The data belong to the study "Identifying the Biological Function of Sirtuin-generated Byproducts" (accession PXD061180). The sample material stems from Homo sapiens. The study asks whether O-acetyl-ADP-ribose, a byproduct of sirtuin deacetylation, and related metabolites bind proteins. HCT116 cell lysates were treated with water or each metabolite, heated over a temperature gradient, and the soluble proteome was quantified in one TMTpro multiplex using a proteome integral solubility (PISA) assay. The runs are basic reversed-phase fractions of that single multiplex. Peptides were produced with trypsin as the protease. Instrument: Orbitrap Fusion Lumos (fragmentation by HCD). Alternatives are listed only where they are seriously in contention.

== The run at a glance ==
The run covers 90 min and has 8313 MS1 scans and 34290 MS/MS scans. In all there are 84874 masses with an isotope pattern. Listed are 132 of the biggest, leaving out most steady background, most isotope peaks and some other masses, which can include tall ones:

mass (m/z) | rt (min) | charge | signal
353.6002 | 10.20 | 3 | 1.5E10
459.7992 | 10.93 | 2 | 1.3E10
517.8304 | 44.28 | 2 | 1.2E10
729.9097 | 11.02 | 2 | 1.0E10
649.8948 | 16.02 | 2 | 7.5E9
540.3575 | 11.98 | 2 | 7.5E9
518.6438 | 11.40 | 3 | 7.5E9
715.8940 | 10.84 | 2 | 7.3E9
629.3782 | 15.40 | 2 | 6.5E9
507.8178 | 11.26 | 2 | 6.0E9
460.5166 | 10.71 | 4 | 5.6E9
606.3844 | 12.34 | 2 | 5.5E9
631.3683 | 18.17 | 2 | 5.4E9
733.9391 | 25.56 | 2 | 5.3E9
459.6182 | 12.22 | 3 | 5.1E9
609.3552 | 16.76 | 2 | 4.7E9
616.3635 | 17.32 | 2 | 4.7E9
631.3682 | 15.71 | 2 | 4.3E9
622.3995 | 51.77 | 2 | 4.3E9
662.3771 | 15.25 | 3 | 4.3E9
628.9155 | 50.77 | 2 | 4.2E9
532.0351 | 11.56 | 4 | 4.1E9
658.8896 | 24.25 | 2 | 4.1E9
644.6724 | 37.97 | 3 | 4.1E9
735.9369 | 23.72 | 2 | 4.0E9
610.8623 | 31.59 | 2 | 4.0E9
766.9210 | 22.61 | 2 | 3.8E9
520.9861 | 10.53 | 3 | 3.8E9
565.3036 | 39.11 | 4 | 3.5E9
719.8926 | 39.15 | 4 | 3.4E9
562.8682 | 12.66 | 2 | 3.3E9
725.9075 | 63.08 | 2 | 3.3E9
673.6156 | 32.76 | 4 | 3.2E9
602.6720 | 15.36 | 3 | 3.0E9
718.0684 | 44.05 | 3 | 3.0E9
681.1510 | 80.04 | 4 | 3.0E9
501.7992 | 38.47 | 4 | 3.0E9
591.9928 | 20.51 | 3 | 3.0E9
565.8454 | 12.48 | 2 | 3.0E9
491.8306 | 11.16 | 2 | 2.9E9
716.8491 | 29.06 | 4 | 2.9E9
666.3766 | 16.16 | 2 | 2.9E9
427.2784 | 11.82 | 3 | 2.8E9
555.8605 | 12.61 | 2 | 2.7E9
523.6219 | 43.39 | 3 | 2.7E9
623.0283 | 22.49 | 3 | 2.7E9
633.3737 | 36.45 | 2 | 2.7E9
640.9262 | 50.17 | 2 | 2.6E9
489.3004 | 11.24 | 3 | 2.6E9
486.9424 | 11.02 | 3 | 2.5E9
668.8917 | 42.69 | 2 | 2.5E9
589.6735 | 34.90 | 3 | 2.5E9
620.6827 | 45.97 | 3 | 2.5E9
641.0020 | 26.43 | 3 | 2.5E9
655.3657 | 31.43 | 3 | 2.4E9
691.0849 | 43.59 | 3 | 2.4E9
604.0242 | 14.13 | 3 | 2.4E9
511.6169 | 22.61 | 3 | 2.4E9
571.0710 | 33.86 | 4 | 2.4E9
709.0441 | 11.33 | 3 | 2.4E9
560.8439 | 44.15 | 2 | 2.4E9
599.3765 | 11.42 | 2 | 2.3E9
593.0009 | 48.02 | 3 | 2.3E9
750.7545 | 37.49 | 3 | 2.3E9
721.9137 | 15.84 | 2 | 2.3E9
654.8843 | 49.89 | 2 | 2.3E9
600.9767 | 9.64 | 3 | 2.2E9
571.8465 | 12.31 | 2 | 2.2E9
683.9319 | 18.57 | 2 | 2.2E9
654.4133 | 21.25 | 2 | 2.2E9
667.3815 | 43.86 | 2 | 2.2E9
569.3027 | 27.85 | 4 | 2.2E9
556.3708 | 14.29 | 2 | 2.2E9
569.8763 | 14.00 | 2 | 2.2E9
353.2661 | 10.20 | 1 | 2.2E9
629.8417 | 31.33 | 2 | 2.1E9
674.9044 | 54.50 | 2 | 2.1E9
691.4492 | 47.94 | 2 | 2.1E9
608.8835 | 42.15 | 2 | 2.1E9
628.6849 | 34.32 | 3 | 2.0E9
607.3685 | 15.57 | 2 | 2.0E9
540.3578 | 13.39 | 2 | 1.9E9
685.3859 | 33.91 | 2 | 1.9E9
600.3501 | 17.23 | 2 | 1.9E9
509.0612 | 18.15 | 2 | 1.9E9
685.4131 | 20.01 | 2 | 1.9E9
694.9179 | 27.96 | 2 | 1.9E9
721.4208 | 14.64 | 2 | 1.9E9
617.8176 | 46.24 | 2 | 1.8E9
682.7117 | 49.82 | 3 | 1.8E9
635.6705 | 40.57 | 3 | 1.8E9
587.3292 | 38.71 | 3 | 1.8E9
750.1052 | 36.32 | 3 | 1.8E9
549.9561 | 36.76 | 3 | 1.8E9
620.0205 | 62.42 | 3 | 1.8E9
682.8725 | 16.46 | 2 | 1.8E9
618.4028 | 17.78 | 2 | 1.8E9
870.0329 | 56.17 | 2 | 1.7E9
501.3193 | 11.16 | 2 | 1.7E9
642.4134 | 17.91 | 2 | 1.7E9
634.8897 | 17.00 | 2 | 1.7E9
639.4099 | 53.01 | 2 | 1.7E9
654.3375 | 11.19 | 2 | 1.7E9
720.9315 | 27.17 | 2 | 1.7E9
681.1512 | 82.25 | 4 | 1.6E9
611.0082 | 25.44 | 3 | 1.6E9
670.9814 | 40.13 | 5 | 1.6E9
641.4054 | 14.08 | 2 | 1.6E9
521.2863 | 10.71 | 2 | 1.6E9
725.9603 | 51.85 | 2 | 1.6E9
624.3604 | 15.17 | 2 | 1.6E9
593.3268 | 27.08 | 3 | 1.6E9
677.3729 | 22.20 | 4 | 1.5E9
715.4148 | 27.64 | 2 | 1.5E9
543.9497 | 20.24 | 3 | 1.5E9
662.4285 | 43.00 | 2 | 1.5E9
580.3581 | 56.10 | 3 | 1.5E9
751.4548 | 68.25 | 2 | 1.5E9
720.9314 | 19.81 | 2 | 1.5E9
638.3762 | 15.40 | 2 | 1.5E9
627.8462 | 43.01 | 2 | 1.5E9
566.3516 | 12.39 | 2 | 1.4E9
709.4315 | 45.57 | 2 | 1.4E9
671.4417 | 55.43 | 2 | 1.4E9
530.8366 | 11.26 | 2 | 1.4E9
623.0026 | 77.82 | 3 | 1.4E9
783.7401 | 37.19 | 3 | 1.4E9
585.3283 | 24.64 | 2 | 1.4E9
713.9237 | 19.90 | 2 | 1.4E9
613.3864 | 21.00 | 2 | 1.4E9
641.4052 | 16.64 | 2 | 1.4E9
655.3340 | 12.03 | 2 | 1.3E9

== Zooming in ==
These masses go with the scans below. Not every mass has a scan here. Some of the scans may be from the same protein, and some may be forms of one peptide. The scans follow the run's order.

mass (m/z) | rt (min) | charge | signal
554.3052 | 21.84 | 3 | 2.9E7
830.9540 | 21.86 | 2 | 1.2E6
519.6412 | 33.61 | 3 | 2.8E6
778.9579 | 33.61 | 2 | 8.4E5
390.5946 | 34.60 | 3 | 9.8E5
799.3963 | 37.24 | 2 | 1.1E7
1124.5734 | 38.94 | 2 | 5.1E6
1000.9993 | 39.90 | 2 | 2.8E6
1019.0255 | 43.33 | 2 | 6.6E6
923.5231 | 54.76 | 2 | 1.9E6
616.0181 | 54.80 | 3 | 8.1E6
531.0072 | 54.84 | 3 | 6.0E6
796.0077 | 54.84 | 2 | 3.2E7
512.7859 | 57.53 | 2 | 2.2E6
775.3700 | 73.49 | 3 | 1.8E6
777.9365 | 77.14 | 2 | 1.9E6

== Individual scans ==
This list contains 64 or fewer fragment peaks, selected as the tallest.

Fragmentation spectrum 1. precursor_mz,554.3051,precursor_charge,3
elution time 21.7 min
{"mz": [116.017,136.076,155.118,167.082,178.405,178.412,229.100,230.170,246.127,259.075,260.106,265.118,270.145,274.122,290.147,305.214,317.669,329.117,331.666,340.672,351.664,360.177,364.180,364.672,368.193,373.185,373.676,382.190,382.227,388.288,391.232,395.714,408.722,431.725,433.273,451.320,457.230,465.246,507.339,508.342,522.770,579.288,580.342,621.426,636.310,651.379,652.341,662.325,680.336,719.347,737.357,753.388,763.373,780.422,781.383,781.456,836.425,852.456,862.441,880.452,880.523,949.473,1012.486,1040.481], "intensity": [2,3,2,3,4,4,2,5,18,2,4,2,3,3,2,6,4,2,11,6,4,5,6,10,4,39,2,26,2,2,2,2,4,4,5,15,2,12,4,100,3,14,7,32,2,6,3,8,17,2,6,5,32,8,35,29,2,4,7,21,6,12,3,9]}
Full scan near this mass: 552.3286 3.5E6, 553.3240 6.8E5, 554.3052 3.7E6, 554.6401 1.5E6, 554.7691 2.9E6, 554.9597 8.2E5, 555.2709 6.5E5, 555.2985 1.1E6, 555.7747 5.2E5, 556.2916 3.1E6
Best candidate: (tmtpro)-C(cam)NTTVC(cam)LGK(tmtpro)
Match confidence: very strong
Identified fragments:
- 508.34: y2
- 781.38: b4
- 763.37: b4-H2O
- 621.43: y3
- 781.46: y4
- 880.45: b5
- 246.13: internal C(cam)L-CO
- 680.34: b3
- 451.32: y1
- 579.29: b2
- 465.25: b1
- 1040.48: b6
- 662.33: b3-H2O
- 862.44: b5-H2O
- 305.21: whole tag
- 880.52: y5
- 753.39: a4
- 852.46: a5
- 260.11: internal VC(cam)
- 274.12: internal C(cam)L
- 652.34: a3
- 1012.49: a6
- 391.23: y4++

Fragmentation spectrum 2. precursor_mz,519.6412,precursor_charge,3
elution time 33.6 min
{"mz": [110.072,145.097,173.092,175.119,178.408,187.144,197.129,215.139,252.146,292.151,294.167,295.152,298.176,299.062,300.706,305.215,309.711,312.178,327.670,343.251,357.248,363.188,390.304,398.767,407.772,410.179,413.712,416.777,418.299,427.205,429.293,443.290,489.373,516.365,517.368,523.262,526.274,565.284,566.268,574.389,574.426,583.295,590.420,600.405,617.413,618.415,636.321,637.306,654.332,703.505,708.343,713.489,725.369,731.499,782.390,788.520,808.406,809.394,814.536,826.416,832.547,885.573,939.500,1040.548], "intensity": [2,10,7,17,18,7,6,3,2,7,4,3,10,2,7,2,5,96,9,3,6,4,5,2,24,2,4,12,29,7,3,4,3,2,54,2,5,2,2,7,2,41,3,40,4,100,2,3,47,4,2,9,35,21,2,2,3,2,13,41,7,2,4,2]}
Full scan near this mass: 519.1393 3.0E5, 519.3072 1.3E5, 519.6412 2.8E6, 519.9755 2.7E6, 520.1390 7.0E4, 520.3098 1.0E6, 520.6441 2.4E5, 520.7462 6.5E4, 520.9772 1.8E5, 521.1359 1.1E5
Best candidate: (tmtpro)-LVTITAAGVDHR
Match confidence: very strong
Identified fragments:
- 618.42: b3
- 312.18: y2
- 517.37: b2
- 654.33: y6
- 583.30: y5
- 826.42: y8
- 600.41: b3-H2O
- 725.37: y7
- 418.30: b1
- 731.50: b4
- 175.12: y1
- 814.54: b5-H2O
- 145.10: internal TA-CO
- 327.67: y6++
- 713.49: b4-H2O
- 832.55: b5
- 427.21: y3
- 292.15: y5++
- 187.14: internal TI-CO
- 173.09: internal TA
- 197.13: internal TI-H2O
- 390.30: a1
- 526.27: y4
- 294.17: y2-H2O
- 939.50: y9
- 363.19: y7++
- 703.51: a4
- 413.71: y8++
- 295.15: y2-NH3
- 215.14: internal TI
- 808.41: y8-H2O
- 590.42: a3
- 637.31: y6-NH3
- 489.37: a2
- 305.22: whole tag
- 566.27: y5-NH3
- 636.32: y6-H2O
- 410.18: y3-NH3
- 809.39: y8-NH3
- 110.07: immonium H
- 708.34: y7-NH3
- 565.28: y5-H2O
- 1040.55: y10
- 885.57: b6-H2O

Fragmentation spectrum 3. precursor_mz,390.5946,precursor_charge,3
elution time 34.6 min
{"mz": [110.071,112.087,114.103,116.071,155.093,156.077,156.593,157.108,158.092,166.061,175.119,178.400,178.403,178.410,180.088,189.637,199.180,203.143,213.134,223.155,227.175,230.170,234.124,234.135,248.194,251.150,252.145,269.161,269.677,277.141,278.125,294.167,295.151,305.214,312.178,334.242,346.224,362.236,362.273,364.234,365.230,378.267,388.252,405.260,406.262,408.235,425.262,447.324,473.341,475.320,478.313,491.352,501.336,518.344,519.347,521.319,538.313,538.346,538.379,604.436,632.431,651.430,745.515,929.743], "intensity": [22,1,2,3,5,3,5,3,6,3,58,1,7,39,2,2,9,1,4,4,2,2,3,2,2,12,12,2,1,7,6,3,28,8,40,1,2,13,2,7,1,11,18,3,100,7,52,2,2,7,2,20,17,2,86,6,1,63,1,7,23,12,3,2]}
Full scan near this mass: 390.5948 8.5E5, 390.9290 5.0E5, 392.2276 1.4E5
Best candidate: (tmtpro)-TLILLHR
Match confidence: strong
Also possible: (tmtpro)-TLLLLHR (very weak)
Identified fragments, assuming the first:
- 406.26: b1
- 519.35: b2
- 538.35: y4
- 175.12: y1
- 425.26: y3
- 312.18: y2
- 295.15: y2-NH3
- 632.43: b3
- 110.07: immonium H
- 491.35: a2
- 501.34: b2-H2O
- 651.43: y5
- 251.15: internal LH
- 378.27: a1
- 199.18: internal LI-CO
- 305.21: whole tag
- 408.24: y3-NH3
- 604.44: a3
- 364.23: internal LLH
- 158.09: y1-NH3
- 521.32: y4-NH3
- 156.59: y2++
- 213.13: y3++
- 223.16: internal LH-CO
- 745.52: b4
- 157.11: y1-H2O
- 294.17: y2-H2O
- 227.18: internal LI
- 269.68: y4++
- 112.09: immonium R-NH3

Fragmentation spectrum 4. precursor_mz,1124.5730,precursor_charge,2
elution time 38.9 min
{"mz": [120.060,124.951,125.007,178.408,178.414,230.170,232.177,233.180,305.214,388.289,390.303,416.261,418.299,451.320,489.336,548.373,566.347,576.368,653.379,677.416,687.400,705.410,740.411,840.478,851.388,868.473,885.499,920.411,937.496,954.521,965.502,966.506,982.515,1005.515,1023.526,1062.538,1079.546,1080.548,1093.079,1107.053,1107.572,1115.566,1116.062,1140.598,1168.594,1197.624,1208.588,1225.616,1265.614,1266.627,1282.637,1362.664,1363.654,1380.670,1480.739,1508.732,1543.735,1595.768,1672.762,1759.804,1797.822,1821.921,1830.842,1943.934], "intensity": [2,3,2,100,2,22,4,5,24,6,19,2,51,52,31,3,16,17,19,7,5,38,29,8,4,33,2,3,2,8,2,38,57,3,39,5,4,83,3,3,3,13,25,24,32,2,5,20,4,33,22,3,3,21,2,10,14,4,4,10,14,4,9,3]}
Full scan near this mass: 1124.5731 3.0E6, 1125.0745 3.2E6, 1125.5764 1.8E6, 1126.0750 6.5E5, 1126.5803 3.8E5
Best candidate: (tmtpro)-LASEYNWGGPESSDK(tmtpro)
Match confidence: very strong
Identified fragments:
- 1080.55: y8
- 982.52: b6
- 451.32: y1
- 418.30: b1
- 1023.53: y7
- 705.41: b4
- 966.51: y6
- 868.47: b5
- 1266.63: y9
- 1168.59: b7
- 489.34: b2
- 740.41: y4
- 1116.06: precursor-NH3++
- 305.21: whole tag
- 1140.60: a7
- 1282.64: b9
- 1380.67: y10
- 1225.62: b8
- 390.30: a1
- 653.38: y3
- 576.37: b3
- 566.35: y2
- 1543.74: y11
- 1797.82: b14
- 1115.57: precursor-H2O++
- 1759.80: y13
- 1508.73: b11
- 1830.84: y14
- 954.52: a6
- 840.48: a5
- 677.42: a4
- 1208.59: b8-NH3
- 1062.54: y8-H2O
- 687.40: b4-H2O
- 1595.77: b12
- 1265.61: b9-NH3
- 1672.76: y12
- 1363.65: y10-NH3
- 1362.66: b10-NH3
- 548.37: a3
- 1005.52: y7-H2O
- 1197.62: a8
- 1480.74: a11

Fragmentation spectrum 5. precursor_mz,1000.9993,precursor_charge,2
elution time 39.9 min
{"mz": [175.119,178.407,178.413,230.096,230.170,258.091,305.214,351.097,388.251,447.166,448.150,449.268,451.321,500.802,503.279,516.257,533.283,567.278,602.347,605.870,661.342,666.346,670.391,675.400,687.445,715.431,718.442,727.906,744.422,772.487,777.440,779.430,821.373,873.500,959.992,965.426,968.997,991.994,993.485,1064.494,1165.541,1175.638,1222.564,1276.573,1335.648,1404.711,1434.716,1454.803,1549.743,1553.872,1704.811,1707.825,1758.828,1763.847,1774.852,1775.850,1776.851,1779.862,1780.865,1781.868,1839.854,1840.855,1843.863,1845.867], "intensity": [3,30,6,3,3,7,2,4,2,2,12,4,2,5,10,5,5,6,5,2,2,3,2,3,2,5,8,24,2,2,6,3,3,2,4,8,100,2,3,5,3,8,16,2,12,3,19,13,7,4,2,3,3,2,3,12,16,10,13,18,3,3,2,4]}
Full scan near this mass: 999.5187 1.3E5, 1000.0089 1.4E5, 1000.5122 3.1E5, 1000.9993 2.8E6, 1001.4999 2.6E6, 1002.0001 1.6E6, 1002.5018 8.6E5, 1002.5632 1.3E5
Best candidate: (tmtpro)-M(ox)DVLGTVGSC(cam)GAPNFR
Match confidence: very strong
Identified fragments:
- 969.00: precursor-CH4SO++
- 1434.72: y14
- 1222.56: y12
- 1335.65: y13
- 503.28: b2-CH4SO
- 965.43: y9
- 1549.74: y15
- 567.28: b2
- 516.26: y4-NH3
- 533.28: y4
- 1064.49: y10
- 715.43: b4-CH4SO
- 602.35: b3-CH4SO
- 1165.54: y11
- 666.35: b3
- 1404.71: b12-CH4SO
- 779.43: b4
- 175.12: y1
- 821.37: y7
- 661.34: y6
- 305.21: whole tag
- 991.99: precursor-H2O++
- 873.50: b6-CH4SO

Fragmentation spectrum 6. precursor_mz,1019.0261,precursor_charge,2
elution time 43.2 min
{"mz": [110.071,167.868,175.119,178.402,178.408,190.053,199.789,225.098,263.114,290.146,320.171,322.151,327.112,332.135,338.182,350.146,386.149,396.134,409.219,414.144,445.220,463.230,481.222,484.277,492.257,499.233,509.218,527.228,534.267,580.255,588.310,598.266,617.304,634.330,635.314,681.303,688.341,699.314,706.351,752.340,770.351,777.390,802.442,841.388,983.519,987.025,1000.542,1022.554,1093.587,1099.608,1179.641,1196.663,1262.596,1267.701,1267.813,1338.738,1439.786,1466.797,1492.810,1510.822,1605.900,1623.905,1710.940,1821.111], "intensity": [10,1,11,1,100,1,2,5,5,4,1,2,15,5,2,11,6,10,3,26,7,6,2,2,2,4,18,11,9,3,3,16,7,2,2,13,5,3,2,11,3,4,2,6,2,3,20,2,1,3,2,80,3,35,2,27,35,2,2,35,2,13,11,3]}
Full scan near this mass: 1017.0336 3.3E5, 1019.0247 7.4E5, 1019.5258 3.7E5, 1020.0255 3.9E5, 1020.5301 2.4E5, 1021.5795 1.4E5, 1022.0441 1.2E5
Best candidate: (ac)-M(ox)HSLATAAPVPTTLAQVDR
Match confidence: very strong
Identified fragments:
- 1196.66: y11
- 1510.82: y15
- 1439.79: y14
- 1267.70: y12
- 1338.74: y13
- 414.14: b3
- 1000.54: y9
- 509.22: b4-H2O
- 598.27: b5
- 327.11: b2
- 1623.91: y16
- 681.30: b6-H2O
- 527.23: b4
- 175.12: y1
- 752.34: b7-H2O
- 350.15: b3-CH4SO
- 1710.94: y17
- 396.13: b3-H2O
- 110.07: immonium H
- 534.27: b5-CH4SO
- 463.23: b4-CH4SO
- 841.39: b8
- 386.15: a3
- 263.11: b2-CH4SO
- 225.10: internal HS
- 290.15: y2
- 499.23: a4
- 777.39: b8-CH4SO
- 699.31: b6
- 770.35: b7
- 987.03: precursor-CH4SO++
- 1099.61: y10
- 409.22: internal HSLA
- 580.26: b5-H2O
- 588.31: y5
- 1179.64: y11-NH3
- 1605.90: y16-H2O
- 1492.81: y15-H2O
- 635.31: b6-CH4SO
- 338.18: internal HSL
- 983.52: y9-NH3
- 492.26: y9-NH3++
- 706.35: b7-CH4SO
- 802.44: y7
- 484.28: internal PTTLA
- 320.17: internal HSL-H2O
- 190.05: b1

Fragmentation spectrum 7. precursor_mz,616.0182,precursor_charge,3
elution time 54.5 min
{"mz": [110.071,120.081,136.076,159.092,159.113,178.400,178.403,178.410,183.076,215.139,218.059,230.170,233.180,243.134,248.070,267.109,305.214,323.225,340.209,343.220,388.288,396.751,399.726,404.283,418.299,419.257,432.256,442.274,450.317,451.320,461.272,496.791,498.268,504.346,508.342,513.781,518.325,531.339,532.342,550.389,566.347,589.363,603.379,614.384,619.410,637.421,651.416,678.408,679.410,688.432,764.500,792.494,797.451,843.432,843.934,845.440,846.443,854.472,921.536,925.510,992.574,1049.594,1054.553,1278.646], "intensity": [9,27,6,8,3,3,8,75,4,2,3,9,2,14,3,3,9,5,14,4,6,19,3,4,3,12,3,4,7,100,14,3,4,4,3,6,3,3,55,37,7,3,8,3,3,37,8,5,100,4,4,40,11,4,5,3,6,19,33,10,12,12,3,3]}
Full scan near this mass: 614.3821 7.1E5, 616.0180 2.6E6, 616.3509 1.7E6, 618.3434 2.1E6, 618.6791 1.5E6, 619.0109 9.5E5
Best candidate: (tmtpro)-NLFIEAGC(cam)SVK(tmtpro)
Match confidence: very strong
Identified fragments:
- 679.41: b3
- 451.32: y1
- 532.34: b2
- 792.49: b4
- 637.42: y3
- 550.39: y2
- 921.54: b5
- 120.08: immonium F
- 854.47: y5
- 243.13: internal IE
- 1049.59: b7
- 419.26: b1
- 992.57: b6
- 797.45: y4
- 925.51: y6
- 305.21: whole tag
- 651.42: a3
- 764.50: a4
- 504.35: a2
- 619.41: y3-H2O
- 248.07: internal C(cam)S
- 1054.55: y7
- 218.06: internal GC(cam)
- 1278.65: b9-H2O
- 215.14: internal IE-CO

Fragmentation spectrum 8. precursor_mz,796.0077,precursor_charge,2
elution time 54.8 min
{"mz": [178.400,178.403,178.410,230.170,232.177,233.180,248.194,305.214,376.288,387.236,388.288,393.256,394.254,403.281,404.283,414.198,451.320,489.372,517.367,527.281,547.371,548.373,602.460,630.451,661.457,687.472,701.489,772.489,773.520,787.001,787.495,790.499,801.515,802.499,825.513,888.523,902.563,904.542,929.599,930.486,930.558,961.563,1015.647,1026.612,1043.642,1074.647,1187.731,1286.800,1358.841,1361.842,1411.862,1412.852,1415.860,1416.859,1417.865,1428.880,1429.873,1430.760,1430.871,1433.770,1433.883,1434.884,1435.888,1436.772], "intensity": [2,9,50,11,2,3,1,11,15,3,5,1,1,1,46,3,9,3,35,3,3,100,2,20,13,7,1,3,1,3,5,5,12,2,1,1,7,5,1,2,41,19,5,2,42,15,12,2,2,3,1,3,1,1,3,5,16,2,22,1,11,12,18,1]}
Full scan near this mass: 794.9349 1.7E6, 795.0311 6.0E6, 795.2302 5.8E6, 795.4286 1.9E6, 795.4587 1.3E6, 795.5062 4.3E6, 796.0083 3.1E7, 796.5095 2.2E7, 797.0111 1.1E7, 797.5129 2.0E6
Best candidate: (tmtpro)-VILGNELPK(tmtpro)
Match confidence: very strong
Identified fragments:
- 548.37: y2
- 404.28: b1
- 1043.64: b7
- 930.56: b6
- 517.37: b2
- 630.45: b3
- 961.56: y6
- 376.29: a1
- 1074.65: y7
- 661.46: y3
- 1187.73: y8
- 801.52: b5
- 305.21: whole tag
- 451.32: y1
- 687.47: b4
- 902.56: a6
- 1015.65: a7
- 787.50: precursor-NH3++
- 790.50: y4
- 904.54: y5
- 489.37: a2
- 414.20: internal LGNE
- 772.49: y4-H2O
- 787.00: precursor-H2O++
- 387.24: y4-NH3++
- 1026.61: b7-NH3
- 602.46: a3
- 773.52: a5

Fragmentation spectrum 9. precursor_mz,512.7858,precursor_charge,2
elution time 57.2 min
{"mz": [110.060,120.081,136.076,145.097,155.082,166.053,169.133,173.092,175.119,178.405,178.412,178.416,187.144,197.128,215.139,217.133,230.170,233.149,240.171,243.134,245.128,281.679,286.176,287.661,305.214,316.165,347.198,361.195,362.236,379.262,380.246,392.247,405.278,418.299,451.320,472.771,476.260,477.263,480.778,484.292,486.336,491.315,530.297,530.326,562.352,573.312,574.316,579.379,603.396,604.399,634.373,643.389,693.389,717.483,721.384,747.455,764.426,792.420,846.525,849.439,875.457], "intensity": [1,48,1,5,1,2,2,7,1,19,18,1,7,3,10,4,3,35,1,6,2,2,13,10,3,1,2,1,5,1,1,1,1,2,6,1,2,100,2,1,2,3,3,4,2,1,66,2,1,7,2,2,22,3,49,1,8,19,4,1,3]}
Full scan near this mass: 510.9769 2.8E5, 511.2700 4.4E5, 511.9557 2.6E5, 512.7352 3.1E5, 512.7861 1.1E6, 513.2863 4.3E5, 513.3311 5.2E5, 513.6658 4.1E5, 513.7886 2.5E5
Best candidate: (tmtpro)-GDPFATL
Match confidence: strong
Identified fragments:
- 477.26: b2
- 574.32: b3
- 721.38: b4
- 120.08: immonium F
- 233.15: y2
- 693.39: a4
- 792.42: b5
- 286.18: y3-H2O
- 215.14: y2-H2O
- 764.43: a5
- 173.09: internal AT
- 362.24: b1
- 145.10: internal AT-CO
- 217.13: internal PF-CO
- 530.30: y5-H2O
- 875.46: b6-H2O
- 305.21: whole tag
- 245.13: internal PF
- 316.17: internal PFA
- 155.08: internal AT-H2O

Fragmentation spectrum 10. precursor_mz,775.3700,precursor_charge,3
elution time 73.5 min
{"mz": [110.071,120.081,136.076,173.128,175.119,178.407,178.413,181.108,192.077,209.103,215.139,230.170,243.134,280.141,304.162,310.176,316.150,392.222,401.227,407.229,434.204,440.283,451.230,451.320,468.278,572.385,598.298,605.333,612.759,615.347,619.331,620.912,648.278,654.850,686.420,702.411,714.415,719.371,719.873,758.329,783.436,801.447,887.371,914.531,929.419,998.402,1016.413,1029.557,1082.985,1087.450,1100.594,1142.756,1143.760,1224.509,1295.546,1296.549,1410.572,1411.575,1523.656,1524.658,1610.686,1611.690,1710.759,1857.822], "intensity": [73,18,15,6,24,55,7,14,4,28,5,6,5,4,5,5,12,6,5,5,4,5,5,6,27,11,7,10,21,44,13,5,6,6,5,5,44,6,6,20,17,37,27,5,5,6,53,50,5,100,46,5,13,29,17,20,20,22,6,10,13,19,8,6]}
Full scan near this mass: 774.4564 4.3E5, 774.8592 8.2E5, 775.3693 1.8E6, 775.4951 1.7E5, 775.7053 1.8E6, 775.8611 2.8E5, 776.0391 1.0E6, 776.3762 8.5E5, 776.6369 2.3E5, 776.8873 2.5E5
Best candidate: (tmtpro)-YFVSIDAHAEEC(cam)FFER
Match confidence: very strong
Identified fragments:
- 1087.45: y8
- 110.07: immonium H
- 1016.41: y7
- 1029.56: b6
- 1100.59: b7
- 714.42: b3
- 615.35: b2
- 801.45: b4
- 1224.51: y9
- 209.10: internal AH
- 887.37: y6
- 468.28: b1
- 175.12: y1
- 1411.58: y11 13C
- 612.76: y9++
- 1410.57: y11
- 1296.55: y10 13C
- 758.33: y5
- 1611.69: y13 13C
- 120.08: immonium F
- 783.44: b4-H2O
- 1295.55: y10
- 136.08: immonium Y
- 181.11: internal AH-CO
- 1610.69: y13
- 619.33: b8++
- 316.15: internal SID
- 1524.66: y12 13C
- 598.30: y4
- 998.40: y7-H2O
- 1523.66: y12
- 654.85: b9++
- 719.87: b10++ 13C
- 648.28: y10++
- 719.37: b10++
- 686.42: a3
- 440.28: a1
- 451.23: y3
- 914.53: b5
- 304.16: y2
- 280.14: internal AHA
- 434.20: y3-NH3

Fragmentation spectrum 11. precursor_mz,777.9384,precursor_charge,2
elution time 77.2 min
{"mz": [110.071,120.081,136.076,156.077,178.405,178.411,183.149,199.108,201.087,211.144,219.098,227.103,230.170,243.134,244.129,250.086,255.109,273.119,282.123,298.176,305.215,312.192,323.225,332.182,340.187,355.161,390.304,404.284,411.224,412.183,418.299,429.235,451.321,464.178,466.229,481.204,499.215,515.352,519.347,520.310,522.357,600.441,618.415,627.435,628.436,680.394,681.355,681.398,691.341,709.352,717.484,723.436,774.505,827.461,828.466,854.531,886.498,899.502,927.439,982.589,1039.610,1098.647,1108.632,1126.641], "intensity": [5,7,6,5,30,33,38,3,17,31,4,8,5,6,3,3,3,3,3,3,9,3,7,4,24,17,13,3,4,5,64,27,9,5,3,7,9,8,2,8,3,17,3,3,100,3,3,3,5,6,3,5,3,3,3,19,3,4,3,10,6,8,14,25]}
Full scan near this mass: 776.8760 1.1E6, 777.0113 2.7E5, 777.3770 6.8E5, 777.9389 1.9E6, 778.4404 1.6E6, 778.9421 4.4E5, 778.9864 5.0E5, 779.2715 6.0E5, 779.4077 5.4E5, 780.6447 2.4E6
Best candidate: (tmtpro)-LPLPEQGSPLEA
Match confidence: very strong
Identified fragments:
- 628.44: b3
- 418.30: b1
- 183.15: internal PL-CO
- 211.14: internal PL
- 429.24: y4
- 1126.64: b8
- 340.19: internal LPE
- 854.53: b5
- 201.09: y2-H2O
- 355.16: internal PEQ
- 600.44: a3
- 1108.63: b8-H2O
- 390.30: a1
- 982.59: b6
- 305.22: whole tag
- 499.22: internal PEQGS
- 227.10: internal PE
- 1098.65: a8
- 515.35: b2
- 1039.61: b7
- 243.13: internal LE
- 412.18: internal PEQG
- 332.18: y3
- 219.10: y2
- 411.22: y4-H2O
- 255.11: internal QGS-H2O
- 199.11: internal PE-CO
- 927.44: y9
- 273.12: internal QGS
- 298.18: internal SPL

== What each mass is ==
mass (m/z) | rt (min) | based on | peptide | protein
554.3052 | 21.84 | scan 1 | (tmtpro)-C(cam)NTTVC(cam)LGK(tmtpro) | SCYL1
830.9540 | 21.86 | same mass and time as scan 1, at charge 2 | (tmtpro)-C(cam)NTTVC(cam)LGK(tmtpro) | SCYL1
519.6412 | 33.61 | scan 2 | (tmtpro)-LVTITAAGVDHR | PSMB9
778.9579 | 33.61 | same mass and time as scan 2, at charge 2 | (tmtpro)-LVTITAAGVDHR | PSMB9
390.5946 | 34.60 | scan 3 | (tmtpro)-TLILLHR | PALD1 (or a close relative)
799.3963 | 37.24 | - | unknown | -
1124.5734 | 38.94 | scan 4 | (tmtpro)-LASEYNWGGPESSDK(tmtpro) | SCYL1
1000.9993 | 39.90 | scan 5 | (tmtpro)-M(ox)DVLGTVGSC(cam)GAPNFR | PALD1
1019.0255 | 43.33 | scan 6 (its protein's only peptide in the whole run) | (ac)-M(ox)HSLATAAPVPTTLAQVDR | CNOT9 (rests on one peptide)
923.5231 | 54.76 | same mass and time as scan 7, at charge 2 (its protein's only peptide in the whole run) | (tmtpro)-NLFIEAGC(cam)SVK(tmtpro) | PTBP3 (rests on one peptide)
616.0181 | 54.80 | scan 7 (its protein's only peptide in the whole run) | (tmtpro)-NLFIEAGC(cam)SVK(tmtpro) | PTBP3 (rests on one peptide)
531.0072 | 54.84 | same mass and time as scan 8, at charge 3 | (tmtpro)-VILGNELPK(tmtpro) | PSMB9
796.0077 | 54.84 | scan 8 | (tmtpro)-VILGNELPK(tmtpro) | PSMB9
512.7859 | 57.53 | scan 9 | (tmtpro)-GDPFATL | SCYL1
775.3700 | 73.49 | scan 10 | (tmtpro)-YFVSIDAHAEEC(cam)FFER | TMED2
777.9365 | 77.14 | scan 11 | (tmtpro)-LPLPEQGSPLEA | PALD1

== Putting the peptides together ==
- Scans 1, 4 and 9: 3 peptides of N-terminal kinase-like protein (SCYL1, Q96KG9). These scans cover residues 446-454 and 721-742 of its 808 residues.
- Scans 2 and 8: 2 peptides of Proteasome subunit beta type-9 (PSMB9, P28065). These scans cover residues 195-215 of its 219 residues.
- Scans 3, 5 and 11: 3 peptides of Paladin (PALD1, Q9ULE6). These scans cover residues 109-124, 269-280 and 327-333 of its 856 residues. 1 of the peptides could also come from a close relative.